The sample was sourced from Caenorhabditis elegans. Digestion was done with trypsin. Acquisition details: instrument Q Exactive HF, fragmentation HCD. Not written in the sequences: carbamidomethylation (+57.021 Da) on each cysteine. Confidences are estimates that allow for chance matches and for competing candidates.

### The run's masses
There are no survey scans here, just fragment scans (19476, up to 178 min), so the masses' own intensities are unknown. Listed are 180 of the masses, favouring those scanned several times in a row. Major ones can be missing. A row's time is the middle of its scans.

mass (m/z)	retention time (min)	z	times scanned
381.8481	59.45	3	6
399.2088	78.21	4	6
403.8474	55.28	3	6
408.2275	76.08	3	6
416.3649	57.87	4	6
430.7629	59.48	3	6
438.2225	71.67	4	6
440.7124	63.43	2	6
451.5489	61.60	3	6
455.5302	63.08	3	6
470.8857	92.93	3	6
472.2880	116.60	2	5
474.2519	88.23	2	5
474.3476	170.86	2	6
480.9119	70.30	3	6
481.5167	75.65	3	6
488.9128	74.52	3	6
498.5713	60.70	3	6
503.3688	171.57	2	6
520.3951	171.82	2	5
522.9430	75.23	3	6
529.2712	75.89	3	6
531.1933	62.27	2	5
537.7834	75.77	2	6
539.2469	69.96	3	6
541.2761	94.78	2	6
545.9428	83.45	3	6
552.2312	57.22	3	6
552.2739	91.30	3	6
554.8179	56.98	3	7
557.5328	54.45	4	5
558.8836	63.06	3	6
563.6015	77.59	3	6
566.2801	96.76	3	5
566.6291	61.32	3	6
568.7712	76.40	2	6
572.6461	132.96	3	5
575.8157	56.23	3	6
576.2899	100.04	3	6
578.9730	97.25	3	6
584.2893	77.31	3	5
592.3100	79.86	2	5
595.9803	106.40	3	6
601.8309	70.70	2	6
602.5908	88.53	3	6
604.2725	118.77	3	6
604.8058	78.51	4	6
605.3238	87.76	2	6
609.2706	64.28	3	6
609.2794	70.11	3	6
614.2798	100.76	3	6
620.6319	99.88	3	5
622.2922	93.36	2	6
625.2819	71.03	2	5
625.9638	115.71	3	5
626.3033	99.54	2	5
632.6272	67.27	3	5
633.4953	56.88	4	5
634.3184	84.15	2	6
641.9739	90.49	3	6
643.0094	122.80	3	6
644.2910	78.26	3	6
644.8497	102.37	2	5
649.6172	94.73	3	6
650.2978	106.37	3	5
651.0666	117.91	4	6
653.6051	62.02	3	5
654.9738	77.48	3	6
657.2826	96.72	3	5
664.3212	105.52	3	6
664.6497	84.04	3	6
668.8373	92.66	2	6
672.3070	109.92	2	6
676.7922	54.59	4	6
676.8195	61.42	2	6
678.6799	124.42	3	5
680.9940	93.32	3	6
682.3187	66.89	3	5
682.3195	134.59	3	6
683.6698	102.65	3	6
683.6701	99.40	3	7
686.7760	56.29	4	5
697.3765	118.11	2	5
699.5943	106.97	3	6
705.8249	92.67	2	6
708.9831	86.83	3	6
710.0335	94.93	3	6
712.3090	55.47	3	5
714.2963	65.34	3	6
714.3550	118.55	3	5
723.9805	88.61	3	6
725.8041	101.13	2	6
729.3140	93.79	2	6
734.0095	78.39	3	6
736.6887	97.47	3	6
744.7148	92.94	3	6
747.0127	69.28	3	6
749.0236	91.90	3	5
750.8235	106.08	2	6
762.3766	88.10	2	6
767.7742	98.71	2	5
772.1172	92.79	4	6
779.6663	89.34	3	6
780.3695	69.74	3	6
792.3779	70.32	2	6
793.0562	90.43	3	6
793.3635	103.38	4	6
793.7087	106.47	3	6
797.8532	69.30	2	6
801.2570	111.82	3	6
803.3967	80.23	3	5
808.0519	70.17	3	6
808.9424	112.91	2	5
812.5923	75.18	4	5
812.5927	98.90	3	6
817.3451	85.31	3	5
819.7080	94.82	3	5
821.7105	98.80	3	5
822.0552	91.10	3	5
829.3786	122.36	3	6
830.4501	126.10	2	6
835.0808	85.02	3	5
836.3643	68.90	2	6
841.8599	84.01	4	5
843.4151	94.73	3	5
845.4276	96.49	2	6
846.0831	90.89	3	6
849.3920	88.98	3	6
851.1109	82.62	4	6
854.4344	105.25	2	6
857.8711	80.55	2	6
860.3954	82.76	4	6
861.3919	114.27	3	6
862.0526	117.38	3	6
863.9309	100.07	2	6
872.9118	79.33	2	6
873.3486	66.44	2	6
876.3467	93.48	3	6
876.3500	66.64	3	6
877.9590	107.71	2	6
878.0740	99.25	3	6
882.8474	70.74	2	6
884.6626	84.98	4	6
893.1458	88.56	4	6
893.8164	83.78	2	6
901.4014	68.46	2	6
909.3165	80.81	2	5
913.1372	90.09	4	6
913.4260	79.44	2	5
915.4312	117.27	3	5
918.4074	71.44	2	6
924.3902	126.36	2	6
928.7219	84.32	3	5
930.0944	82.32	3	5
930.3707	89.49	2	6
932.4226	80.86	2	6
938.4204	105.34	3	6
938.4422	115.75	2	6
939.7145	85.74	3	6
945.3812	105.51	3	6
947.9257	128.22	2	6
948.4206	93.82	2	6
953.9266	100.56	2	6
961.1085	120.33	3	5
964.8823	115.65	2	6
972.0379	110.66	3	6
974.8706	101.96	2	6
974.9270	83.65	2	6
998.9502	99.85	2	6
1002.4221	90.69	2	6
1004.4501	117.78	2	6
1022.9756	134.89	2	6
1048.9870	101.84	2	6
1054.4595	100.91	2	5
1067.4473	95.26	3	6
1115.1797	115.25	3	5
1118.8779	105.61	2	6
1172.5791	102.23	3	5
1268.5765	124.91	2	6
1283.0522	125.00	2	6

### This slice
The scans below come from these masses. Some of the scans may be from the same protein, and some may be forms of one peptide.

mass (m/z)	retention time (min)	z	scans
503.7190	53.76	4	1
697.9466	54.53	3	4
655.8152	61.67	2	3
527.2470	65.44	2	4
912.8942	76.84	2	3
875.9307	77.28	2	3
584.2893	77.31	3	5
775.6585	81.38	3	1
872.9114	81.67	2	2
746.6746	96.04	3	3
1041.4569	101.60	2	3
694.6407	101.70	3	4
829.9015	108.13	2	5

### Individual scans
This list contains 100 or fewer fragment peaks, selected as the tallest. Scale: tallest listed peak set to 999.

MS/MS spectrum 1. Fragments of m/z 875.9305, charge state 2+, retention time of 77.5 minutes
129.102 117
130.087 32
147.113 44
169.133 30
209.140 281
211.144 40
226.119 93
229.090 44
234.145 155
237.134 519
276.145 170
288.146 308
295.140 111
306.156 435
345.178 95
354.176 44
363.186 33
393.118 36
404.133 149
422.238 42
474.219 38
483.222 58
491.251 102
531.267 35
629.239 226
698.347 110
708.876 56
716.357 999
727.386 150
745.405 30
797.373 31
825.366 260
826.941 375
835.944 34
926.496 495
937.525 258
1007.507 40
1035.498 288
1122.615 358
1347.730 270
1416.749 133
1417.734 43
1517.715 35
Proposed sequence: HVS(+79.97)PQPVPIPGAQESK (near certain)
Fragment matches: y7 = 716.357 | b2 = 237.134 | y9 = 926.496 | b3-H3PO4 = 306.156 | precursor-H3PO4 2+ = 826.941 | y11 = 1122.615 | b9 = 1035.498 | a2 = 209.140 | y13 = 1347.730 | b7 = 825.366 | b9-H3PO4 = 937.525 | b5 = 629.239 | y2 = 234.145 | b7-H3PO4 = 727.386 | b3 = 404.133 | y14-H3PO4 = 1416.749 | y1-H2O = 129.102 | y7-H2O = 698.347 | y4 = 491.251 | y3-H2O = 345.178 | internal PQ = 226.119 | internal PGAQE = 483.222 | y14-H3PO4 2+ = 708.876 | y1 = 147.113 | internal PGAQ = 354.176 | internal PQPV = 422.238 | a9 = 1007.507 | internal PI = 211.144 | y4-NH3 = 474.219 | internal S(+79.97)PQ = 393.118 | b5-H3PO4 = 531.267 | b14 = 1517.715 | y3 = 363.186 | y1-NH3 = 130.087 | a7 = 797.373

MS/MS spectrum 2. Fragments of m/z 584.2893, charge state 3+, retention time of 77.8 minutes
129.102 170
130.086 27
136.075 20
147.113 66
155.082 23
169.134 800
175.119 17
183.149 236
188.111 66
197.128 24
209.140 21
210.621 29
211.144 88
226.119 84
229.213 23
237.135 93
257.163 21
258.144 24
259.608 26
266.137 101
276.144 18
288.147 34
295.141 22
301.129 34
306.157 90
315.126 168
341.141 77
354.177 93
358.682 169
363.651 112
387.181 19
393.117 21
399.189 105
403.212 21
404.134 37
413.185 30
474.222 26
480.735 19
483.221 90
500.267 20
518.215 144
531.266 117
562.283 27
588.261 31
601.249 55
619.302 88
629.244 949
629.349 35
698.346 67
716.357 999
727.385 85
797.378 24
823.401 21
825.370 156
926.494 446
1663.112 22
The same neutral mass as scan 1, at another charge and at about the same time. The peaks in common include that scan's b2, b3, b5, b7, y1, y7 and y9.
Proposed sequence: HVS(+79.97)PQPVPIPGAQESK (near certain)
Fragment matches: y7 = 716.357 | b5 = 629.244 | internal PV-CO = 169.134 | y9 = 926.494 | internal PI-CO = 183.149 | y1-H2O = 129.102 | y7 2+ = 358.682 | b5 2+ = 315.126 | b7 = 825.370 | b5-H3PO4 = 531.266 | b6 2+ = 363.651 | b5-H3PO4 2+ = 266.137 | internal PGAQ = 354.177 | b2 = 237.135 | internal PGAQE = 483.221 | b3-H3PO4 = 306.157 | internal PI = 211.144 | y6 = 619.302 | b7-H3PO4 = 727.385 | internal PQ = 226.119 | y7-H2O = 698.346 | y1 = 147.113 | a5 = 601.249 | b3 = 404.134 | b7 2+ = 413.185 | y5 = 562.283 | y1-NH3 = 130.086 | y4-NH3 = 474.222 | internal PV = 197.128 | internal PG = 155.082 | a2 = 209.140 | internal S(+79.97)PQ = 393.117 | b4-H3PO4 = 403.212

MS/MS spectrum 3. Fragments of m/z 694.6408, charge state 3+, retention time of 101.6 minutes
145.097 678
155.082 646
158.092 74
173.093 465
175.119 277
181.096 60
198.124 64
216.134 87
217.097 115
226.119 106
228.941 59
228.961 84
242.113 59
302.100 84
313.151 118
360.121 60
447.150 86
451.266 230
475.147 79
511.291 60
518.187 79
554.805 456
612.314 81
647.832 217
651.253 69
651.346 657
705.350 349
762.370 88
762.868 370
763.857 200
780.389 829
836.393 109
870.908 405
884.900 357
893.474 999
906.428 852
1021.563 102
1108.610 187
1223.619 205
Proposed sequence: ATAS(+79.97)FDDADSKLEAEYIR (near certain)
Fragment matches: y7 = 893.474 | y16-H3PO4 2+ = 906.428 | y6 = 780.389 | a2 = 145.097 | y5 = 651.346 | b2-H2O = 155.082 | b2 = 173.093 | y9 2+ = 554.805 | y15-H3PO4 2+ = 870.908 | y13 2+ = 762.868 | y12 2+ = 705.350 | y1 = 175.119 | y3 = 451.266 | y11 2+ = 647.832 | y10 = 1223.619 | y9 = 1108.610 | b4-H3PO4 = 313.151 | y14 2+ = 836.393 | b3-H2O = 226.119 | y8 = 1021.563 | y6-H2O = 762.370 | a3 = 216.134 | internal DDA = 302.100 | y10 2+ = 612.314 | y1-NH3 = 158.092 | y8 2+ = 511.291

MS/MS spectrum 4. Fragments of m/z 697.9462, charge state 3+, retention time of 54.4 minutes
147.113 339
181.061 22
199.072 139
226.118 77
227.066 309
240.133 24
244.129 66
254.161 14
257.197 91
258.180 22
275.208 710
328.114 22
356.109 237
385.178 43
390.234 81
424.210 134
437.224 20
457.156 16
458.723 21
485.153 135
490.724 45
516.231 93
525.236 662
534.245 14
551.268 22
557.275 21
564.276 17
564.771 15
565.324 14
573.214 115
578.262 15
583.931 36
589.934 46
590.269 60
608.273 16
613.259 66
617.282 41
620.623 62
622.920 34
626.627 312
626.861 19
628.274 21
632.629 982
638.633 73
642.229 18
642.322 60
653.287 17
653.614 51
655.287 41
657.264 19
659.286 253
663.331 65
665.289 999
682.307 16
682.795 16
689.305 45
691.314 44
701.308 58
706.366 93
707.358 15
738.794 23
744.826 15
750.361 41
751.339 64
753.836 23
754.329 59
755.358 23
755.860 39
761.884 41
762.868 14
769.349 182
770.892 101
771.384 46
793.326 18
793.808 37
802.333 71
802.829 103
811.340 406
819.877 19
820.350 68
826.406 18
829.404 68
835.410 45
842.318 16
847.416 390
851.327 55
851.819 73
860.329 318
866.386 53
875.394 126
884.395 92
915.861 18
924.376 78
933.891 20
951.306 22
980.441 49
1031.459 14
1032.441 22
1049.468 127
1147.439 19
Proposed sequence: (+42.01)-S(+79.97)DEEKRPNS(+79.97)PSGSEDKK (near certain)
Fragment matches: precursor-H3PO4 3+ = 665.289 | y2 = 275.208 | y8 = 847.416 | y1 = 147.113 | b15-H3PO4 2+ = 860.329 | b2-H3PO4 = 227.066 | b6-H3PO4 = 769.349 | b4-H3PO4 = 485.153 | y8 2+ = 424.210 | y15-H2O 2+ = 875.394 | internal PSGSED = 573.214 | y14-H3PO4 2+ = 770.892 | y13-H3PO4 2+ = 706.366 | y15 2+ = 884.395 | y2-H2O = 257.197 | y3 = 390.234 | b16-H3PO4 2+ = 924.376 | y8-H2O = 829.404 | internal DK = 244.129 | y11 2+ = 613.259 | y6 = 663.331 | y15 3+ M+1 = 590.269 | y12-H3PO4 2+ = 642.322 | b8-H3PO4 = 980.441 | y15 3+ = 589.934 | y15-H3PO4 2+ = 835.410 | b8-H3PO4 2+ = 490.724 | y12 2+ = 691.314 | b6-H3PO4 2+ = 385.178 | y7 = 750.361 | y13 2+ M+1 = 755.860 | y13 2+ = 755.358 | y2-NH3 = 258.180 | y9-H3PO4 2+ = 458.723 | y16 3+ = 628.274 | b9-H3PO4 = 1147.439 | y14 2+ = 819.877 | y11-H3PO4 2+ = 564.276 | y12-NH3 2+ = 682.795 | y12-H2O 2+ = 682.307 | internal RP = 254.161

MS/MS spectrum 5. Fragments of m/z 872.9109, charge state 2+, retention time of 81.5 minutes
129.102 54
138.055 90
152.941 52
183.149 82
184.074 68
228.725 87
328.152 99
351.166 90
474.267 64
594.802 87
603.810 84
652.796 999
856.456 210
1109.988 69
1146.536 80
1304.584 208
Proposed sequence: (+42.01)-STPIPPSS(+79.97)PPSTPTTR (likely); or (+42.01)-STPIPPS(+79.97)SPPSTPTTR (long shot)
The fragments leave the site open.
Fragment matches (first sequence): y12 2+ = 652.796 | y8 = 856.456 | y12 = 1304.584 | b3 = 328.152 | y12-H3PO4 2+ = 603.810 | y4 = 474.267

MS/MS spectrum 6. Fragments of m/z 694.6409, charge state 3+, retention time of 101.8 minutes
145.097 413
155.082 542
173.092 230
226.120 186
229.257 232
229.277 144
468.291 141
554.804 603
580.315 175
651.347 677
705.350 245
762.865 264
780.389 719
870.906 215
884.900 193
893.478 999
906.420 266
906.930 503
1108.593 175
Same precursor as scan 3 and at about the same time. The peaks in common include scan 3's b2, y5, y6, y7, y9, y9 2+, y12 2+ and y13 2+.
Proposed sequence: ATAS(+79.97)FDDADSKLEAEYIR (near certain)
Fragment matches: y7 = 893.478 | y6 = 780.389 | y5 = 651.347 | y9 2+ = 554.804 | b2-H2O = 155.082 | y16-H3PO4 2+ M+1 = 906.930 | a2 = 145.097 | y16-H3PO4 2+ = 906.420 | y13 2+ = 762.865 | y12 2+ = 705.350 | b2 = 173.092 | y15-H3PO4 2+ = 870.906 | b3-H2O = 226.120 | y4 = 580.315 | y9 = 1108.593

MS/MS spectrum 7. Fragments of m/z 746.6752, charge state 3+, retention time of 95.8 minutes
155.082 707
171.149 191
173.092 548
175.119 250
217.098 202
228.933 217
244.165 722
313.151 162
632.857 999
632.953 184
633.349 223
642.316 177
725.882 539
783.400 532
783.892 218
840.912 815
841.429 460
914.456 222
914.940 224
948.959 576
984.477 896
Relative to scan 6, the neutral mass is about 156.10 Da heavier. Recurring here: that scan's b2. Shifted by that mass, divided by the ion's charge: scan 6's y9 2+ to 632.857 (y10 2+ here), y12 2+ to 783.400 (y13 2+ here), y13 2+ to 840.912 (y14 2+ here).
Proposed sequence: ATAS(+79.97)FDDADSKLEAEYIRR (very likely)
Fragment matches: y10 2+ = 632.857 | y17-H3PO4 2+ = 984.477 | y14 2+ = 840.912 | b2-H2O = 155.082 | y16-H3PO4 2+ = 948.959 | b2 = 173.092 | y12 2+ = 725.882 | y13 2+ = 783.400 | y1 = 175.119 | y15 2+ = 914.456 | b4-H3PO4 = 313.151

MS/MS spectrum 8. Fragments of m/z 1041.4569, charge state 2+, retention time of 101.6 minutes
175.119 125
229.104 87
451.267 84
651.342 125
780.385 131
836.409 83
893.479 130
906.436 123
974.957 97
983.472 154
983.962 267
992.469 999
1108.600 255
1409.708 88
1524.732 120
Same neutral mass as scan 3, in a different charge state and at about the same time. Shared peaks include that scan's y1, y3, y5, y6, y7, y9 and y14 2+.
Proposed sequence: ATAS(+79.97)FDDADSKLEAEYIR (likely); or AT(+79.97)ASFDDADSKLEAEYIR (long shot)
The fragments leave the site open.
Fragment matches (first sequence): precursor-H3PO4 2+ = 992.469 | y9 = 1108.600 | y6 = 780.385 | y7 = 893.479 | y5 = 651.342 | y1 = 175.119 | y16-H3PO4 2+ = 906.436 | y13 = 1524.732 | y12 = 1409.708 | y3 = 451.267 | y14 2+ = 836.409

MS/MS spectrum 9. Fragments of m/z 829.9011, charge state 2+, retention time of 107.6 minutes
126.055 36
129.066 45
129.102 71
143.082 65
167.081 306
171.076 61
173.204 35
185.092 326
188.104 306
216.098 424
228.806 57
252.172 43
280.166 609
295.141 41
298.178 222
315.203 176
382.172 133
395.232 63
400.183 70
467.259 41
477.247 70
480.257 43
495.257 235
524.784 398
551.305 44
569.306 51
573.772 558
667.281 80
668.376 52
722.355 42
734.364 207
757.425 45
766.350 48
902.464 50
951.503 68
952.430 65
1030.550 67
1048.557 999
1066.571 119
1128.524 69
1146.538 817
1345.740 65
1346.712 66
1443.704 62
Proposed sequence: NTPSLPPWVAGGS(+79.97)PAK (near certain)
Fragment matches: y11-H3PO4 = 1048.557 | y11 = 1146.538 | y11 2+ = 573.772 | b2 = 216.098 | y11-H3PO4 2+ = 524.784 | internal PS = 185.092 | a2 = 188.104 | internal PS-H2O = 167.081 | b5-H2O = 495.257 | y3-NH3 = 298.178 | y3 = 315.203 | b4-H2O = 382.172 | y7 = 667.281 | y1-H2O = 129.102 | b4 = 400.183 | y11-H2O = 1128.524 | y10-H3PO4 = 951.503 | y9 = 952.430 | internal PSLP = 395.232 | y14 = 1443.704 | y8-H3PO4 = 668.376 | y7-H3PO4 = 569.306 | y8 = 766.350 | internal AG = 129.066 | y14 2+ = 722.355 | b3-H2O = 295.141

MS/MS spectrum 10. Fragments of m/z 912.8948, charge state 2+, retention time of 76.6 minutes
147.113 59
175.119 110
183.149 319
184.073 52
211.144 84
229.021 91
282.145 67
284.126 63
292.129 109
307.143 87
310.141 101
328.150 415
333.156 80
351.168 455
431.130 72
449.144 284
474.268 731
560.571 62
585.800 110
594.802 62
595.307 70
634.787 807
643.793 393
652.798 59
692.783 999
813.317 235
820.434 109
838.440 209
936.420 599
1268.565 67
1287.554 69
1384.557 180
Proposed sequence: (+42.01)-STPIPPSS(+79.97)PPST(+79.97)PTTR (toss-up); or (+42.01)-STPIPPSS(+79.97)PPS(+79.97)TPTTR (long shot); or (+42.01)-STPIPPS(+79.97)SPPST(+79.97)PTTR (long shot)
The fragments leave the site open.
Fragment matches (first sequence): y12 2+ = 692.783 | y4 = 474.268 | y8 = 936.420 | b3 = 328.150 | y12-H3PO4 2+ = 643.793 | internal PI-CO = 183.149 | internal PPSS(+79.97) = 449.144 | y8-H3PO4 = 838.440 | y12 = 1384.557 | y1 = 175.119 | b3-H2O = 310.141 | internal PI = 211.144 | internal PPS = 282.145

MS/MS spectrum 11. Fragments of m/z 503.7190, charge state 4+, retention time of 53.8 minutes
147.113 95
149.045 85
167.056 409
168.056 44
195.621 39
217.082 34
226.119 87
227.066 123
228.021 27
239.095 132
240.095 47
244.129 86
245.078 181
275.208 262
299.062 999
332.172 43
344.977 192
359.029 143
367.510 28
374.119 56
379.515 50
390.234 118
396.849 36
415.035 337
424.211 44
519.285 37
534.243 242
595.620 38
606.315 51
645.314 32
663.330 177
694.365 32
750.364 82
Relative to scan 4, this peptide measures about 79.97 Da lighter. Recurring here: scan 4's y1, y2, y3, y6, y7 and y8 2+.
Proposed sequence: (+42.01)-SDEEKRPNS(+79.97)PSGSEDKK (near certain)
Fragment matches: y2 = 275.208 | b9-H3PO4 2+ = 534.243 | b2 = 245.078 | y6 = 663.330 | b2-H2O = 227.066 | y3 = 390.234 | y1 = 147.113 | y7 = 750.364 | b3 = 374.119 | y5 = 606.315 | y8 2+ = 424.211 | y6 2+ = 332.172 | y3 2+ = 195.621 | y4 = 519.285 | a2 = 217.082 | y6-H2O = 645.314

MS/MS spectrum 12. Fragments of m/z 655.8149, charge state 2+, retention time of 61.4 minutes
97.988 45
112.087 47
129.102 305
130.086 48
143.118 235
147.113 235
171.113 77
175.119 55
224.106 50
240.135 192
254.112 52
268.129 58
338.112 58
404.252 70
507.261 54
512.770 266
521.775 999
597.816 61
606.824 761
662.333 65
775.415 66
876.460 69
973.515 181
Proposed sequence: AVS(+79.97)PTLEEKEK (near certain)
Fragment matches: y9-H3PO4 2+ = 521.775 | precursor-H3PO4 2+ = 606.824 | y1-H2O = 129.102 | a2 = 143.118 | y1 = 147.113 | b3-H3PO4 = 240.135 | y8 = 973.515 | b2 = 171.113 | y3 = 404.252 | y7 = 876.460 | y6 = 775.415 | y5 = 662.333 | b3 = 338.112 | y1-NH3 = 130.086

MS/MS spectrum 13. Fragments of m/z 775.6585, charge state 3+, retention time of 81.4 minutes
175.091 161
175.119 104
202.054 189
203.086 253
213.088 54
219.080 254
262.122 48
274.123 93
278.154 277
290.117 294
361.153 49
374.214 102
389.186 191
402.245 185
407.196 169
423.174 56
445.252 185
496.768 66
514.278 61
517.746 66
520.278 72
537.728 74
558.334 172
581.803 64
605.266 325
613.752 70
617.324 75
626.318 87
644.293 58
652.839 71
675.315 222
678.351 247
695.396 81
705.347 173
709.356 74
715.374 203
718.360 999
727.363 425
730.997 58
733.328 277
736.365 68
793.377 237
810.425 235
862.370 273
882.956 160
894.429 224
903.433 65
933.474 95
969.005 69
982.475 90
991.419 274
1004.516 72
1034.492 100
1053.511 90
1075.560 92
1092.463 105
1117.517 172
Proposed sequence: FRDADQEETTS(+79.97)ATDSAIEMK (very likely); or FRDADQEETT(+79.97)SATDSAIEMK (long shot)
The fragments leave the site open.
Fragment matches (first sequence): b5 = 605.266 | y2 = 278.154 | b6 = 733.328 | b8 = 991.419 | b7 = 862.370 | y6 = 678.351 | y7 = 793.377 | y8 = 894.429 | y3-H2O = 389.186 | y3 = 407.196 | b9 = 1092.463 | y10-H3PO4 = 1034.492 | b9-H2O 2+ = 537.728 | y4 = 520.278 | y10-H3PO4 2+ = 517.746 | b7-NH3 2+ = 423.174

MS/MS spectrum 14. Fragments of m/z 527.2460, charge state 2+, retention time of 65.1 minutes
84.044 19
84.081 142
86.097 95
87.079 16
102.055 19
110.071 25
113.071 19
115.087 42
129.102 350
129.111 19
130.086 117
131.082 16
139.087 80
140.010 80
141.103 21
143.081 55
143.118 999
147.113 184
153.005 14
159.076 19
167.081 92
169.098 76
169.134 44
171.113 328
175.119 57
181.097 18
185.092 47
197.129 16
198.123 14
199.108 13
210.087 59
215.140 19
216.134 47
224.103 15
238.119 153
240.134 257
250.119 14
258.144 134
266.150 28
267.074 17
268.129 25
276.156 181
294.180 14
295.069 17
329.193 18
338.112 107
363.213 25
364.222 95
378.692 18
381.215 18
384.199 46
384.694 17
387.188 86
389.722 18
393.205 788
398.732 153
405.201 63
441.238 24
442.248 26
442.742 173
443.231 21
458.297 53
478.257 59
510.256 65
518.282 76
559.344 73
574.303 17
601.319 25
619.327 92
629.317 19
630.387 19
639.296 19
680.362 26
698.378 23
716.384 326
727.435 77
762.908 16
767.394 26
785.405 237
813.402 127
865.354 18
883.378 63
Compared with scan 12, the neutral mass is about 257.14 Da lighter. The peaks in common include scan 12's b2, b3 and y1. Shifted by that mass: scan 12's y5 to 405.201 (y3 here), y6 to 518.282 (y4 here), y7 to 619.327 (y5 here), y8 to 716.384 (y6 here).
Proposed sequence: AVS(+79.97)PTLEEK (near certain)
Fragment matches: a2 = 143.118 | y7-H3PO4 2+ = 393.205 | y1-H2O = 129.102 | b2 = 171.113 | y6 = 716.384 | b3-H3PO4 = 240.134 | y7-H3PO4 = 785.405 | y1 = 147.113 | y2 = 276.156 | y8-H3PO4 2+ = 442.742 | immonium K-NH3 = 84.081 | y2-H2O = 258.144 | y1-NH3 = 130.086 | b3 = 338.112 | immonium L/I = 86.097 | y5 = 619.327 | y3-H2O = 387.188 | y4 = 518.282 | y3 = 405.201 | y7 = 883.378 | precursor-H3PO4 2+ = 478.257 | b7-H3PO4 = 680.362 | y5-H2O = 601.319 | internal PTLE = 441.238 | y6-H2O = 698.378 | immonium E = 102.055 | immonium E-H2O = 84.044 | internal TL = 215.140 | internal PT-H2O = 181.097 | internal VS(+79.97) = 267.074 | internal TL-H2O = 197.129 | internal PT = 199.108

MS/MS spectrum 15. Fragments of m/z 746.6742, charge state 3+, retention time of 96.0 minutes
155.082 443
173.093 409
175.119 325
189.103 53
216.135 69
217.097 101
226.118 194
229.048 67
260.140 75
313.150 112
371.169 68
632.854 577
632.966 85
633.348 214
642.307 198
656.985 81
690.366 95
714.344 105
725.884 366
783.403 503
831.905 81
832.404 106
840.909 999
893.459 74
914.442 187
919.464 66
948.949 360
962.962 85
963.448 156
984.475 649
The same precursor as scan 7 and at about the same time. Recurring here: that scan's b2, y1, y10 2+, y12 2+, y13 2+, y14 2+ and y15 2+.
Proposed sequence: ATAS(+79.97)FDDADSKLEAEYIRR (near certain)
Fragment matches: y14 2+ = 840.909 | y17-H3PO4 2+ = 984.475 | y10 2+ = 632.854 | y13 2+ = 783.403 | b2-H2O = 155.082 | b2 = 173.093 | y12 2+ = 725.884 | y16-H3PO4 2+ = 948.949 | y1 = 175.119 | b3-H2O = 226.118 | y15 2+ = 914.442 | b4-H3PO4 = 313.150 | y14-NH3 2+ = 832.404 | y11 2+ = 690.366 | y14-H2O 2+ = 831.905 | a3 = 216.135 | y7-NH3 = 919.464

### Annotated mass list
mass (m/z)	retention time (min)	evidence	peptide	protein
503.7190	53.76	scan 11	(+42.01)-SDEEKRPNS(+79.97)PSGSEDKK	T-complex protein 11-like protein 1 (G5ECL1)
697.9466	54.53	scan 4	(+42.01)-S(+79.97)DEEKRPNS(+79.97)PSGSEDKK	T-complex protein 11-like protein 1 (G5ECL1)
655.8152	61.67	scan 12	AVS(+79.97)PTLEEKEK	C06A12.3
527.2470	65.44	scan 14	AVS(+79.97)PTLEEK	C06A12.3
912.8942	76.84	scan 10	(+42.01)-STPIPPSS(+79.97)PPST(+79.97)PTTR (site uncertain)	C06A12.3
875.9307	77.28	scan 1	HVS(+79.97)PQPVPIPGAQESK	T-complex protein 11-like protein 1 (G5ECL1)
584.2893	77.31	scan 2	HVS(+79.97)PQPVPIPGAQESK	T-complex protein 11-like protein 1 (G5ECL1)
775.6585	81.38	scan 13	FRDADQEETTS(+79.97)ATDSAIEMK (site uncertain)	T23G5.2
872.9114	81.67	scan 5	(+42.01)-STPIPPSS(+79.97)PPSTPTTR (site uncertain)	C06A12.3
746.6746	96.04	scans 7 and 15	ATAS(+79.97)FDDADSKLEAEYIRR	T23G5.2
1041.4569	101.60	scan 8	ATAS(+79.97)FDDADSKLEAEYIR (site uncertain)	T23G5.2
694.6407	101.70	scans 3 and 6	ATAS(+79.97)FDDADSKLEAEYIR	T23G5.2
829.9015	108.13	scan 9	NTPSLPPWVAGGS(+79.97)PAK	T-complex protein 11-like protein 1 (G5ECL1)

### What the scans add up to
- Scans 1, 2, 4, 9 and 11: 3 peptides of T-complex protein 11-like protein 1 (CELE_M05D6.2, G5ECL1). These scans cover residues 2-18 and 23-54 of its 521 residues.
- Scans 3, 6, 7, 8, 13 and 15: 3 peptides of CRAL-TRIO domain-containing protein T23G5.2 (T23G5.2, Q03606). These scans cover residues 180-199 and 228-246 of its 719 residues.
- Scans 5, 10, 12 and 14: 3 peptides of GSKIP domain-containing protein (C06A12.3, Q9XU41). These scans cover residues 2-17 and 80-90 of its 253 residues.